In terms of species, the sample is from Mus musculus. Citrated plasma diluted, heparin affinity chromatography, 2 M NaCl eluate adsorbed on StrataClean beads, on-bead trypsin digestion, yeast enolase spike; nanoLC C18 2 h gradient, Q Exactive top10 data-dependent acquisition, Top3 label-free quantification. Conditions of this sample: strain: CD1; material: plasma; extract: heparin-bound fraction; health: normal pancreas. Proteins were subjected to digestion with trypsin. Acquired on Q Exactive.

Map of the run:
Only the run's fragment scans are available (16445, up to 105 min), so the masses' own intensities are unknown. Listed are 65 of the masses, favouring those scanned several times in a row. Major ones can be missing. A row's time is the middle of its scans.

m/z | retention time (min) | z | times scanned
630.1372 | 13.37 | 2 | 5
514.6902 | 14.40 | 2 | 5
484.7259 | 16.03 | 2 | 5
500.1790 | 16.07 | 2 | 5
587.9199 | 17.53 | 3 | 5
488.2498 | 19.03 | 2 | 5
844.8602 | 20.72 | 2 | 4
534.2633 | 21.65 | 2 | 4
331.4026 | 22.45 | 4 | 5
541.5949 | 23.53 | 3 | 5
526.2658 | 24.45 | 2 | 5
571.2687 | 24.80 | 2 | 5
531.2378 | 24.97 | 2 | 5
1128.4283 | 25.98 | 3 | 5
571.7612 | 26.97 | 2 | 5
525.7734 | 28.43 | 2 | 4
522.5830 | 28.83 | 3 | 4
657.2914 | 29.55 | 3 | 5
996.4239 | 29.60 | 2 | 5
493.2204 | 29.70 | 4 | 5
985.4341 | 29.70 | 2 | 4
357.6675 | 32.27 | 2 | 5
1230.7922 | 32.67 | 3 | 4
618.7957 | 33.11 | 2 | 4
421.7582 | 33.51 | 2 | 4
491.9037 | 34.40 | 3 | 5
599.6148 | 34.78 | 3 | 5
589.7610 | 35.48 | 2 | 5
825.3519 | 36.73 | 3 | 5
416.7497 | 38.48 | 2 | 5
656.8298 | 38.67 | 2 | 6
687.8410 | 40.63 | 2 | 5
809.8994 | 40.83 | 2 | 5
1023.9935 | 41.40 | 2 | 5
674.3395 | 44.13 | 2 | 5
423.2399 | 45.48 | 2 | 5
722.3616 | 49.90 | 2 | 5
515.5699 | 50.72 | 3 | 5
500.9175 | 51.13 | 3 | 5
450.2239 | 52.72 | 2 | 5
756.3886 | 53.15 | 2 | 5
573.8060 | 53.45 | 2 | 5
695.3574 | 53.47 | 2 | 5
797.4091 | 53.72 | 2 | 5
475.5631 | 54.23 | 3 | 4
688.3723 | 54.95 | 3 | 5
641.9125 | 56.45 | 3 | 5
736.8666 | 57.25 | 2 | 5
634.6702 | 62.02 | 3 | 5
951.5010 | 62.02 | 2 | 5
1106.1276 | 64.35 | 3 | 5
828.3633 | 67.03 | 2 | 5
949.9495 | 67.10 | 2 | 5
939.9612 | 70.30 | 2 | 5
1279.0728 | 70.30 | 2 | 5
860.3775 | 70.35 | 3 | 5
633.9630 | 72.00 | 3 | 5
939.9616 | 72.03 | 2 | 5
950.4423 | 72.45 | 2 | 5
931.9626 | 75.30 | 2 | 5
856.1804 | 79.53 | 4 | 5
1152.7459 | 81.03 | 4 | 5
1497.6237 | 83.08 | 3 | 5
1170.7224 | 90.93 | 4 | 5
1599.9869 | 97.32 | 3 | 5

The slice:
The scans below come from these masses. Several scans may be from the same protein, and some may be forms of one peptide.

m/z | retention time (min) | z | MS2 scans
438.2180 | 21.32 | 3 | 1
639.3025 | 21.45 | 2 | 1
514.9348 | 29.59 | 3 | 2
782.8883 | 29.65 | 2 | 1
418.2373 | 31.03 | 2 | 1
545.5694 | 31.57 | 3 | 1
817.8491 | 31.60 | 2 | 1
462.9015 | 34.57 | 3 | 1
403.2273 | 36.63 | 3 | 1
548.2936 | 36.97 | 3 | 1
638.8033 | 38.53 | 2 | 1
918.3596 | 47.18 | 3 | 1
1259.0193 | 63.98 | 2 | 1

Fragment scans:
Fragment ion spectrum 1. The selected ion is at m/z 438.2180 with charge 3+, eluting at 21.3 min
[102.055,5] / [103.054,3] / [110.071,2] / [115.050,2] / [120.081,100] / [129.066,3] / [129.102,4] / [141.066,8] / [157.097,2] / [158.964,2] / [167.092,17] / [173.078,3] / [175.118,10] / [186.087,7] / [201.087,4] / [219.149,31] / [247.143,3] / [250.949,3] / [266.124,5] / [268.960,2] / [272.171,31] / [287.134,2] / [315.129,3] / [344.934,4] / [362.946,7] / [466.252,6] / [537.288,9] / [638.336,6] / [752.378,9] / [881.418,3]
Sequence: FVGGAENTAH(+57.02)PR, 90%
Protein: Insulin-like growth factor-binding protein 5 (Igfbp5, Q07079)
Peak labels:
F immonium 120.08
y2 272.17
a2 219.15
y1 175.12
y6 752.38
y4 537.29
internal GGA 186.09
y5 638.34
y3 466.25
E immonium 102.06
internal AH(+57.02) 266.12
internal AE 201.09
internal VG-CO 129.10
b2 247.14
internal GA 129.07
y7 881.42
internal AEN 315.13
internal NTA 287.13
internal GG 115.05
H immonium 110.07
internal VG 157.10

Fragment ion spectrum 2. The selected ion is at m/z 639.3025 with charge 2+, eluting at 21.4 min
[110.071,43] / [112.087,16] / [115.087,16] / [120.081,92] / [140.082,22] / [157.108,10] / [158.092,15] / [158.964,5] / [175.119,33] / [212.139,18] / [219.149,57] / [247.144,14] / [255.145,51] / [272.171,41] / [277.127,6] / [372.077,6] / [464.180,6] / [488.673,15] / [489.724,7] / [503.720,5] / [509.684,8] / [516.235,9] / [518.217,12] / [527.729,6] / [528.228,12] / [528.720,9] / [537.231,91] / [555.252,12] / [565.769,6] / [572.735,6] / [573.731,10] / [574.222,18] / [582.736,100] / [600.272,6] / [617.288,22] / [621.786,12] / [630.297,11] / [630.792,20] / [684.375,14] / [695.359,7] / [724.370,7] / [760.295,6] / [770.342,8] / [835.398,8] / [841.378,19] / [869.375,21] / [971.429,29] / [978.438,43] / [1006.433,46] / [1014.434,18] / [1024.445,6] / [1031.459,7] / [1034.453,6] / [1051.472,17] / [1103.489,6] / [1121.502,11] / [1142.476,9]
Relative to scan 1, this peptide measures about 35.04 Da lighter. Recurring here: that scan's b2, y1 and y2.
Sequence: FVGGAENTAHPR plus a sodium ion in place of a proton (+21.982 Da), site not determined, 90%
Protein: Insulin-like growth factor-binding protein 5 (Igfbp5, Q07079)
Peak labels:
F immonium 120.08
a2 219.15
y2-NH3 255.15
b10 1006.43
H immonium 110.07
a10 978.44
y2 272.17
y1 175.12
b9 869.38
p-NH3²⁺ 630.79
a9 841.38
y10-NH3 1014.43
R-NH3 immonium 112.09
y1-NH3 158.09
b2 247.14
p-H2O²⁺ 630.30
y1-H2O 157.11
y10²⁺ 516.24
y6 695.36
y10 1031.46
b11 1103.49
y11²⁺ 565.77
b10²⁺ 503.72

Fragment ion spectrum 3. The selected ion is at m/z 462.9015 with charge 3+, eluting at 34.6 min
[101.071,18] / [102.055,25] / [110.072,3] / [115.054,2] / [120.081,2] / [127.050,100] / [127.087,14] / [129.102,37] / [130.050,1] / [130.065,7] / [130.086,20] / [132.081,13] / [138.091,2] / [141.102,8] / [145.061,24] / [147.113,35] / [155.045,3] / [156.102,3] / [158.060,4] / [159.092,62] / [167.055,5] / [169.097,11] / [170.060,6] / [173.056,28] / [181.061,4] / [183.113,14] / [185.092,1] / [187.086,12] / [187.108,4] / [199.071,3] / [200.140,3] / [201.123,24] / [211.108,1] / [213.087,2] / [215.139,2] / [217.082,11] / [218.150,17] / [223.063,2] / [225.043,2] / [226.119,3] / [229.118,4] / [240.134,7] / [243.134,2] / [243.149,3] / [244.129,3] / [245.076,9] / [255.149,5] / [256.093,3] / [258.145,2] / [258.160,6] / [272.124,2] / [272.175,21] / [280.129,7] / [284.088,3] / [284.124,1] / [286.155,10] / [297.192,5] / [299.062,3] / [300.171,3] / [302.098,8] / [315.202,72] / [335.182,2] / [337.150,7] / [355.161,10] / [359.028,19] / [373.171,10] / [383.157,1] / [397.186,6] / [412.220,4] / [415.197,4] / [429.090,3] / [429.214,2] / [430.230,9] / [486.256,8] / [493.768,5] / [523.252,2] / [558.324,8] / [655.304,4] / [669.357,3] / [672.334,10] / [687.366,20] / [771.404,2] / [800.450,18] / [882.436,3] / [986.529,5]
Sequence: GDEVWIEKDPAK, 99%
Protein: Complement C1q subcomponent subunit A (C1qa, P98086)
Peak labels:
y3 315.20
W immonium 159.09
y1-H2O 129.10
y1 147.11
b2 173.06
E immonium 102.06
a2 145.06
y2-NH3 201.12
internal WI-CO 272.18
y6 687.37
y1-NH3 130.09
y7 800.45
y2 218.15
internal PA 169.10
internal DE-CO 217.08
internal VW 286.16
internal EKD-H2O 355.16
internal EKD 373.17
internal DE 245.08
y4 430.23
internal IEKD 486.26
y5 558.32
internal PA-CO 141.10
b3 302.10
internal EK-H2O 240.13
internal VW-CO 258.16
internal EVW-H2O 397.19
y8²⁺ 493.77
y3-H2O 297.19
y8 986.53
internal EV 229.12
internal EVW 415.20
y4-H2O 412.22
y6-H2O 669.36
y2-H2O 200.14
b3-H2O 284.09
internal WI 300.17
internal KD 244.13
b2-H2O 155.05
internal EK 258.15
internal WIE 429.21
internal IE-CO 215.14
internal DP 213.09
internal IE 243.13
y6-H2O²⁺ 335.18
internal EV-H2O 211.11
b4-H2O 383.16
internal DP-CO 185.09
internal DPA 284.12

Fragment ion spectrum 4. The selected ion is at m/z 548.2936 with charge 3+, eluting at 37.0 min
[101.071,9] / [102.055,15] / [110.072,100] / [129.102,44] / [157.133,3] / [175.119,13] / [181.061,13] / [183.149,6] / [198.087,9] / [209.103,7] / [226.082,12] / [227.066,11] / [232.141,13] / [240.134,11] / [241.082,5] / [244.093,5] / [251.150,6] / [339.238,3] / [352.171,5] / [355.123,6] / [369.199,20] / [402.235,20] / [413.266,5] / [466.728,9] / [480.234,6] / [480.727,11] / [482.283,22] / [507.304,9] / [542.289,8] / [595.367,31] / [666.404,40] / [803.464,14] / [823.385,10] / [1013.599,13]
Sequence: QDEEKPLHALLHGR, 99%
Protein: Insulin-like growth factor-binding protein 5 (Igfbp5, Q07079)
Peak labels:
H immonium 110.07
y6 666.40
y5 595.37
y4 482.28
y7²⁺ 402.24
y3 369.20
E immonium 102.06
y7 803.46
y9 1013.60
y2 232.14
y1 175.12
b2-H2O 226.08
b2-NH3 227.07
b8-NH3²⁺ 480.73
b7-NH3 823.39
y9²⁺ 507.30
a1 101.07
p-H2O³⁺ 542.29
internal HA 209.10
internal LH 251.15
b3-H2O 355.12
b8-H2O²⁺ 480.23
y3-NH3 352.17
b2 244.09
internal KPL 339.24

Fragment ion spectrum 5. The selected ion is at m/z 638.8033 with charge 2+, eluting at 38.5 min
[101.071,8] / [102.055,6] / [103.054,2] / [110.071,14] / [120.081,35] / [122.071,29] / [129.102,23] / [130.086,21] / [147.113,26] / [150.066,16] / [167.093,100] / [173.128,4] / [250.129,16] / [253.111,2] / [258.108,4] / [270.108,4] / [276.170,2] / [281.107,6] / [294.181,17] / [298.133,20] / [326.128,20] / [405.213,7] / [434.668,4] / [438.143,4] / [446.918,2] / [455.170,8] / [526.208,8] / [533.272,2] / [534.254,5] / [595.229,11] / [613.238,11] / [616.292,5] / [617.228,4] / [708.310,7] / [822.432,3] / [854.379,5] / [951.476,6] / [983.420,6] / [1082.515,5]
Sequence: (+57.02)-HMEASLQEFK, 50%; else H(+57.02)MEASLQEFK, 40%
Protein: Insulin-like growth factor-binding protein 5 (Igfbp5, Q07079)
Peak labels (top candidate):
a1 167.09
F immonium 120.08
y1 147.11
y1-H2O 129.10
y1-NH3 130.09
b2 326.13
a2 298.13
y2 294.18
H immonium 110.07
b5-H2O 595.23
b5 613.24
b3 455.17
b4 526.21
Q immonium 101.07
b6-H2O 708.31
y3-H2O 405.21
b8 983.42
y8 951.48
E immonium 102.06
b7 854.38
y4-NH3 534.25
y9 1082.52
internal QE 258.11
y7 822.43
y4-H2O 533.27
y2-H2O 276.17

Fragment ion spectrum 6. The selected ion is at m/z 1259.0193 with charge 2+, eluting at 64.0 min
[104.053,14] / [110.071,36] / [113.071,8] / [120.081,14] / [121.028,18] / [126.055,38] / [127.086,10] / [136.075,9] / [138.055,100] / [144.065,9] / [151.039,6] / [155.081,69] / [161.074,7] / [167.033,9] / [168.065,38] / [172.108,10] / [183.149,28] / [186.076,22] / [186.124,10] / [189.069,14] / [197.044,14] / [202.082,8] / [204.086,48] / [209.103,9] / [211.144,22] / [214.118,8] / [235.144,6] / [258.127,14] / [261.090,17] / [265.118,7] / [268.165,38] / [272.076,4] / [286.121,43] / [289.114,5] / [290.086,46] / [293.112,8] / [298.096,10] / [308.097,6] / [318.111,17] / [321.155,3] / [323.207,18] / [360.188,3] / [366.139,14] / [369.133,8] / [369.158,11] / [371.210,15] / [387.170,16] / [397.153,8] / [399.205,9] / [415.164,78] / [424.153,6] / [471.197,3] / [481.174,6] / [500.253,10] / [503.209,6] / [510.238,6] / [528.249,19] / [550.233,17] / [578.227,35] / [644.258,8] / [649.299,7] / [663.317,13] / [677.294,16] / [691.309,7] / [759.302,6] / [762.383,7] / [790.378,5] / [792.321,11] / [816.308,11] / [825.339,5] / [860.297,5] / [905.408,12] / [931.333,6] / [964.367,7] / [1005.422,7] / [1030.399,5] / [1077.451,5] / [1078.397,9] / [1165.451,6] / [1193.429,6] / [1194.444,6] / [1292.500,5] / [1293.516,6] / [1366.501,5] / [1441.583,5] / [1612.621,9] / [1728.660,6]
Sequence: LPGMEYVDGDFQC(+57.02)HAFDSSNVE, 99%
Protein: Insulin-like growth factor-binding protein 5 (Igfbp5, Q07079)
Peak labels:
b3 268.17
H immonium 110.07
a2 183.15
b2 211.14
b5 528.25
a4 371.21
M immonium 104.05
F immonium 120.08
a6 663.32
b8 905.41
a5 500.25
b4 399.21
y14 1612.62
Y immonium 136.08
b6 691.31
y9 1005.42
a7 762.38
y10 1165.45
y11 1293.52
b5-H2O 510.24
b14²⁺ 825.34
b7 790.38
b10 1077.45

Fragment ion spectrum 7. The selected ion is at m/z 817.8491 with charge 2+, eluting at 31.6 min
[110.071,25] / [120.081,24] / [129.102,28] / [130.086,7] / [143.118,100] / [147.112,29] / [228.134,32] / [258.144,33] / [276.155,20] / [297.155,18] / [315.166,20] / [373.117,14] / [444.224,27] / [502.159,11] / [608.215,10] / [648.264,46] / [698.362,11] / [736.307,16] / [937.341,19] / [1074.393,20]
Sequence: GLGSFVHC(+57.02)EPC(+57.02)DEK, 99%
Protein: Insulin-like growth factor-binding protein 5 (Igfbp5, Q07079)
Peak labels:
a2 143.12
y5 648.26
y2-H2O 258.14
b3 228.13
y1 147.11
y1-H2O 129.10
b5-H2O 444.22
H immonium 110.07
F immonium 120.08
b4 315.17
y2 276.16
y8 1074.39
y7 937.34
b4-H2O 297.16
internal PC(+57.02)D 373.12
internal EPC(+57.02)D 502.16
b7 698.36
y1-NH3 130.09

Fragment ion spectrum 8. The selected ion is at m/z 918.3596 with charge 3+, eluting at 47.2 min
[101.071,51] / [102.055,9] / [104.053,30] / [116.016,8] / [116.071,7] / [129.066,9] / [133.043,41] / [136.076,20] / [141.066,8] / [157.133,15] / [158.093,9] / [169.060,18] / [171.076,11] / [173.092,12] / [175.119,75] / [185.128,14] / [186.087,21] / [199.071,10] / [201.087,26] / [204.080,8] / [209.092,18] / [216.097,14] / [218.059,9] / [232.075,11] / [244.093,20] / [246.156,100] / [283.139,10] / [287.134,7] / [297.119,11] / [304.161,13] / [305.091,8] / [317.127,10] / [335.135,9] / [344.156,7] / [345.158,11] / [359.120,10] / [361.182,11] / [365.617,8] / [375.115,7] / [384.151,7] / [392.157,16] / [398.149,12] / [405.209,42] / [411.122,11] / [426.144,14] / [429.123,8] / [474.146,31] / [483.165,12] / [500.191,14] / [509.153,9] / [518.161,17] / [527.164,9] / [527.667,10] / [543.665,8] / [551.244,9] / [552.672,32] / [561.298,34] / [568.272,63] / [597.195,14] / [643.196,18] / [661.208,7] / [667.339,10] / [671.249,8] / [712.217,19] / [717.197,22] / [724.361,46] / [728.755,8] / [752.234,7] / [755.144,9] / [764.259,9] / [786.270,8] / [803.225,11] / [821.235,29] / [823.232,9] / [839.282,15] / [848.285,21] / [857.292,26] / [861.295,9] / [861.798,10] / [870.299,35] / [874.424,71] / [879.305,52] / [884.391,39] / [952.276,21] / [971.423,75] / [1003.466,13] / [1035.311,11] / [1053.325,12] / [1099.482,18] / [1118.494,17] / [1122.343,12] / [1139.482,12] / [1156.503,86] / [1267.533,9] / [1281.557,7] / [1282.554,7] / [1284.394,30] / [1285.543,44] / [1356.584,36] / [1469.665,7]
Sequence: EPGC(+57.02)GC(+57.02)C(+57.02)MTC(+57.02)ALAEGQSC(+57.02)GVYTER, 99%
Protein: Insulin-like growth factor-binding protein 5 (Igfbp5, Q07079)
Peak labels:
y10 1156.50
y8 971.42
y1 175.12
y4 568.27
Q immonium 101.07
y6 724.36
y11 1285.54
y3 405.21
C(cam) immonium 133.04
y7 884.39
y12 1356.58
M immonium 104.05
b11 1284.39
b7 821.24
internal AE 201.09
internal GQ 186.09
b8 952.28
Y immonium 136.08
b6-H2O 643.20
y9 1099.48
b2-H2O 209.09
internal AL-CO 157.13
internal AL 185.13
b4-H2O 426.14
internal QS 216.10
y2 304.16
b9 1053.33
y10-NH3 1139.48
internal AE-CO 173.09
b5-H2O 483.17
b9-H2O 1035.31
internal C(+57.02)AL 345.16
internal C(+57.02)A 232.08
b7-H2O 803.23
internal C(+57.02)GV 317.13
y5 667.34
y4-NH3 551.24
a1 102.06
internal GC(+57.02) 218.06
y1-NH3 158.09
y11-H2O 1267.53
internal SC(+57.02)G 305.09
internal C(+57.02)A-CO 204.08
b6 661.21
y13 1469.67
y2-NH3 287.13

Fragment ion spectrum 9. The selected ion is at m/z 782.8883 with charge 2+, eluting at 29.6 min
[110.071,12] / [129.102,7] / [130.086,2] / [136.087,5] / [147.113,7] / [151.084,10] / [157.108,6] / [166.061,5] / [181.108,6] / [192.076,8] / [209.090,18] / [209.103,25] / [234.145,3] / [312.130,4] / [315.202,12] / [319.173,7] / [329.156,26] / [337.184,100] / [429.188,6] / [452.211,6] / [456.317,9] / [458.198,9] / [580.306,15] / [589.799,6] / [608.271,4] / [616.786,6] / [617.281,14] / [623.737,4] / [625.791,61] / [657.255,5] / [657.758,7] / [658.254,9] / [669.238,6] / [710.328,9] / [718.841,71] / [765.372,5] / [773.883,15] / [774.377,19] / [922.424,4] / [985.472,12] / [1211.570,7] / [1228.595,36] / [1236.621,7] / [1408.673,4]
Sequence: RGDEVWIEKDPAK and a sodium ion in place of a proton (+21.982 Da), position not fixed by the fragments, 90%
Protein: Complement C1q subcomponent subunit A (C1qa, P98086)
Peak labels:
b10²⁺ 625.79
b3 329.16
p-NH3²⁺ 774.38
y5 580.31
p-H2O²⁺ 773.88
b10-NH3²⁺ 617.28
y3 315.20
b8 985.47
b4 458.20
y1 147.11
y10 1236.62
y1-H2O 129.10
y4 452.21
b10-H2O²⁺ 616.79
b3-NH3 312.13
y12 1408.67
y1-NH3 130.09

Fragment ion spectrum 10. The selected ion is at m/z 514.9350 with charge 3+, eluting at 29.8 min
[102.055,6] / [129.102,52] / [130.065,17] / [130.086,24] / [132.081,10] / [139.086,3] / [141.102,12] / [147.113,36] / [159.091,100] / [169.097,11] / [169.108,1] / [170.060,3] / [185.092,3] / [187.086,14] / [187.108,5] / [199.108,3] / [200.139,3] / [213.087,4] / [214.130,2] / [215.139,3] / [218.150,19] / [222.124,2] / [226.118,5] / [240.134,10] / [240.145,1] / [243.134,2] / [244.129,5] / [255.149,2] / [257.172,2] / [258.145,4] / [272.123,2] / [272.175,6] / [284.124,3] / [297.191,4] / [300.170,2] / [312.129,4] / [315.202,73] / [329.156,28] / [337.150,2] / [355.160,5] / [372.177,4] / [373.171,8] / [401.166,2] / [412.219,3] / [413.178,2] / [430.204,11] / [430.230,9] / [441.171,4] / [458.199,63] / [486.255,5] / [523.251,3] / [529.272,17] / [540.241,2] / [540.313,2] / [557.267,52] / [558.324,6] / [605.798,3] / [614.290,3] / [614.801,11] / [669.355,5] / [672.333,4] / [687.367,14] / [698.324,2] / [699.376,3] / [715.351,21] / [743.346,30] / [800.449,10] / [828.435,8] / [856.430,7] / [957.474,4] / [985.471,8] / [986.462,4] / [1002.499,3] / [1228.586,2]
Compared with scan 9, this peptide measures about 21.98 Da lighter. Recurring here: that scan's b3, b4, b8, y1 and y3. Moved by the same mass, divided by the ion's charge: scan 9's b10²⁺ to 614.80, y4 to 430.23, y5 to 558.32.
Sequence: RGDEVWIEKDPAK, 99%
Protein: Complement C1q subcomponent subunit A (C1qa, P98086)
Peak labels:
W immonium 159.09
y3 315.20
b4 458.20
y1-H2O 129.10
b5 557.27
y1 147.11
b6 743.35
b3 329.16
y1-NH3 130.09
a6 715.35
y2 218.15
a5 529.27
y6 687.37
internal PA-CO 141.10
internal PA 169.10
a4 430.20
b10²⁺ 614.80
internal EK-H2O 240.13
y7 800.45
y4 430.23
a7 828.44
internal EKD 373.17
b8 985.47
b7 856.43
y5 558.32
E immonium 102.06
internal WI-CO 272.18
internal IEKD 486.26
internal KD 244.13
y6-H2O 669.36
internal EKD-H2O 355.16
internal DP 213.09
b6²⁺ 372.18
b3-NH3 312.13
internal EK 258.15
b4-NH3 441.17
y3-H2O 297.19
a8 957.47
y2-H2O 200.14
internal DP-CO 185.09
internal IE-CO 215.14
b10-H2O²⁺ 605.80
y4-H2O 412.22
internal DPA 284.12
b5-NH3 540.24
internal IE 243.13
internal WI 300.17
b2 214.13
internal GDEV 401.17
b10 1228.59
y5-H2O 540.31

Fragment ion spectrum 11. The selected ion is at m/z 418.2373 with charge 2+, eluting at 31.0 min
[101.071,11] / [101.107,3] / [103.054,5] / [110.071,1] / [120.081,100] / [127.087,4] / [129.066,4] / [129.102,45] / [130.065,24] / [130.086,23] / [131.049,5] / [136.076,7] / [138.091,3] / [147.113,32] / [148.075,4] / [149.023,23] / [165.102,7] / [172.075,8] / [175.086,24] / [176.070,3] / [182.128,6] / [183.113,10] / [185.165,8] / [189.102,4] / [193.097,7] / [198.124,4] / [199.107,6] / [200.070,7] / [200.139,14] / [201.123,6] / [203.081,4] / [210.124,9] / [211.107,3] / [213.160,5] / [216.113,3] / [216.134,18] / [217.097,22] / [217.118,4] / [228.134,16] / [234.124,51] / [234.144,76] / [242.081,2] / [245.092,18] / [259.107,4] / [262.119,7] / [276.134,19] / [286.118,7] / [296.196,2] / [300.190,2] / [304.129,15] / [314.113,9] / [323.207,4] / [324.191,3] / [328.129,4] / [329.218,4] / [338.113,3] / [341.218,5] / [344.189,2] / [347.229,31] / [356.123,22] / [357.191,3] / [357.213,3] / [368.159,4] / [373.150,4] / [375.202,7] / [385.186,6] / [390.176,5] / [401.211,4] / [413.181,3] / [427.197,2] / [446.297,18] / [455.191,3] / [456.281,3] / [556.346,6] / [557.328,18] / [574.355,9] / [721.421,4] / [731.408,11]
Sequence: NFQVISK, 99%
Protein: Complement C1q subcomponent subunit A (C1qa, P98086)
Peak labels:
F immonium 120.08
y2 234.14
a2 234.12
y1-H2O 129.10
y1 147.11
y3 347.23
y1-NH3 130.09
internal FQ 276.13
b2-NH3 245.09
y2-H2O 216.13
y4 446.30
y5-NH3 557.33
internal QV 228.13
internal QV-CO 200.14
Q immonium 101.07
internal IS-H2O 183.11
y5 574.36
internal VI-CO 185.17
b2 262.12
internal FQV 375.20
y5-H2O 556.35
internal IS 201.12
b3 390.18
internal QVI 341.22
internal VI 213.16
b3-NH3 373.15
y6 721.42
y3-H2O 329.22
y2-NH3 217.12
K immonium 101.11
internal VIS 300.19

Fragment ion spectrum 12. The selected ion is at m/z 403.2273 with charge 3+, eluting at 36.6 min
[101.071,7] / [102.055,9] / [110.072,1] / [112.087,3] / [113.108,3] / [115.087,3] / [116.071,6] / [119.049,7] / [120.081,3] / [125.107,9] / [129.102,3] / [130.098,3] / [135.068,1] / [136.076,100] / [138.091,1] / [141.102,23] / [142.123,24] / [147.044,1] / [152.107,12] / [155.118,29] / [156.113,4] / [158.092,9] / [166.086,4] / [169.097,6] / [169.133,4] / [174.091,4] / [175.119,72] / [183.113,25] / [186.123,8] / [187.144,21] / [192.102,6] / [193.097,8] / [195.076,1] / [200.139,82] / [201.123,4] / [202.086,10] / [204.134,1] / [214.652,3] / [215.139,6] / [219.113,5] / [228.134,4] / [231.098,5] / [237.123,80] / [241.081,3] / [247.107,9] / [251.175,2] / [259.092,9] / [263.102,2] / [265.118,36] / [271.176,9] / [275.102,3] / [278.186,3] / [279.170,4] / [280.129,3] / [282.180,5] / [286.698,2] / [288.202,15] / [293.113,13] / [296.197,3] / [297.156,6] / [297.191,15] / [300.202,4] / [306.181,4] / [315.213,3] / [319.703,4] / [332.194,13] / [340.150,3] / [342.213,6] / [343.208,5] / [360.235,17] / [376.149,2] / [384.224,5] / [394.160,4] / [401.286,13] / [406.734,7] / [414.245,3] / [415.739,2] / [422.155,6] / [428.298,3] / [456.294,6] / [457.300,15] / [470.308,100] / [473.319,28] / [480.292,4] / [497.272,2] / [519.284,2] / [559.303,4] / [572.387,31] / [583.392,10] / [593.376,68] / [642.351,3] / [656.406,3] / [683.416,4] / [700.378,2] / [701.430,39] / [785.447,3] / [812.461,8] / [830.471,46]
Sequence: not identified

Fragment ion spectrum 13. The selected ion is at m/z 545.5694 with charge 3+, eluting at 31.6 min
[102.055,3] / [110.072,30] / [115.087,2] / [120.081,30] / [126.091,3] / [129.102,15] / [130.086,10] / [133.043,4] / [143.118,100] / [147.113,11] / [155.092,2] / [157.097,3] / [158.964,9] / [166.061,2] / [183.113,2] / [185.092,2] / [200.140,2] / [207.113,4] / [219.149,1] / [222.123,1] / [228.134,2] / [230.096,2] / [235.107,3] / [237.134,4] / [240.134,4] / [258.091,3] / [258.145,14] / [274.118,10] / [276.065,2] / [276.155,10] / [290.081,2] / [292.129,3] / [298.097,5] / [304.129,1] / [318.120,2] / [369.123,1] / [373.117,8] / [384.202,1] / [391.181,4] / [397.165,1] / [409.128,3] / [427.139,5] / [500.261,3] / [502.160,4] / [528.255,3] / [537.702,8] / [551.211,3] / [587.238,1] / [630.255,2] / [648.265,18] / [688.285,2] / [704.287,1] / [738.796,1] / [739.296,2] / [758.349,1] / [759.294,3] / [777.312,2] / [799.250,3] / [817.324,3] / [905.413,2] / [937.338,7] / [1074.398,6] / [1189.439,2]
The same neutral mass as scan 7, at another charge and at about the same time. The peaks in common include scan 7's b3, y1, y2, y5, y7 and y8.
Sequence: GLGSFVHC(+57.02)EPC(+57.02)DEK, 99%
Protein: Insulin-like growth factor-binding protein 5 (Igfbp5, Q07079)
Peak labels:
a2 143.12
H immonium 110.07
F immonium 120.08
y5 648.27
y1-H2O 129.10
y2-H2O 258.15
y1 147.11
y1-NH3 130.09
y2 276.16
internal GSF-H2O 274.12
y8²⁺ 537.70
internal PC(+57.02)D 373.12
y7 937.34
y8 1074.40
internal HC(+57.02) 298.10
internal HC(+57.02)E 427.14
internal EPC(+57.02)D 502.16
y3 391.18
internal VH 237.13
internal SF-CO 207.11
C(cam) immonium 133.04
E immonium 102.06
internal GSF 292.13
internal PC(+57.02) 258.09
internal HC(+57.02)E-H2O 409.13
y4 551.21
internal SF 235.11
y6-H2O 759.29
a3 200.14
b3 228.13
y6 777.31
y5-H2O 630.26
internal C(+57.02)E 290.08
internal C(+57.02)D 276.07
internal PC(+57.02)-CO 230.10
internal FVH 384.20
internal VHC(+57.02) 397.17
y11²⁺ 704.29
y9²⁺ 587.24

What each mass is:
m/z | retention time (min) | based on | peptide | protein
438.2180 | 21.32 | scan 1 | FVGGAENTAH(+57.02)PR | Igfbp5
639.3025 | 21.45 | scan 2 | FVGGAENTAHPR and a sodium ion in place of a proton (+21.982 Da), position not fixed by the fragments | Igfbp5
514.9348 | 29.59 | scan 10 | RGDEVWIEKDPAK | C1qa
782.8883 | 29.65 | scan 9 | RGDEVWIEKDPAK plus a sodium ion in place of a proton (+21.982 Da), site not determined | C1qa
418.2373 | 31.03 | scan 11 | NFQVISK | C1qa
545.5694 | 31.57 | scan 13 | GLGSFVHC(+57.02)EPC(+57.02)DEK | Igfbp5
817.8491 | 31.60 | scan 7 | GLGSFVHC(+57.02)EPC(+57.02)DEK | Igfbp5
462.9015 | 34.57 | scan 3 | GDEVWIEKDPAK | C1qa
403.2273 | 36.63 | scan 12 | not assigned | -
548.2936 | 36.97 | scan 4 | QDEEKPLHALLHGR | Igfbp5
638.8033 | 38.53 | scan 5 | (+57.02)-HMEASLQEFK (site uncertain) | Igfbp5
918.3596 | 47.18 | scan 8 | EPGC(+57.02)GC(+57.02)C(+57.02)MTC(+57.02)ALAEGQSC(+57.02)GVYTER | Igfbp5
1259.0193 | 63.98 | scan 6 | LPGMEYVDGDFQC(+57.02)HAFDSSNVE | Igfbp5

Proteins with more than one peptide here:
- Scans 1, 2, 4, 5, 6, 7, 8 and 13: 6 peptides of Insulin-like growth factor-binding protein 5 (Igfbp5, Q07079). These scans cover residues 19-32, 49-72, 83-96, 164-175, 194-203 and 250-271 of its 271 residues.
- Scans 3, 9, 10 and 11: 3 peptides of Complement C1q subcomponent subunit A (C1qa, P98086). These scans cover residues 162-168 and 211-223 of its 245 residues.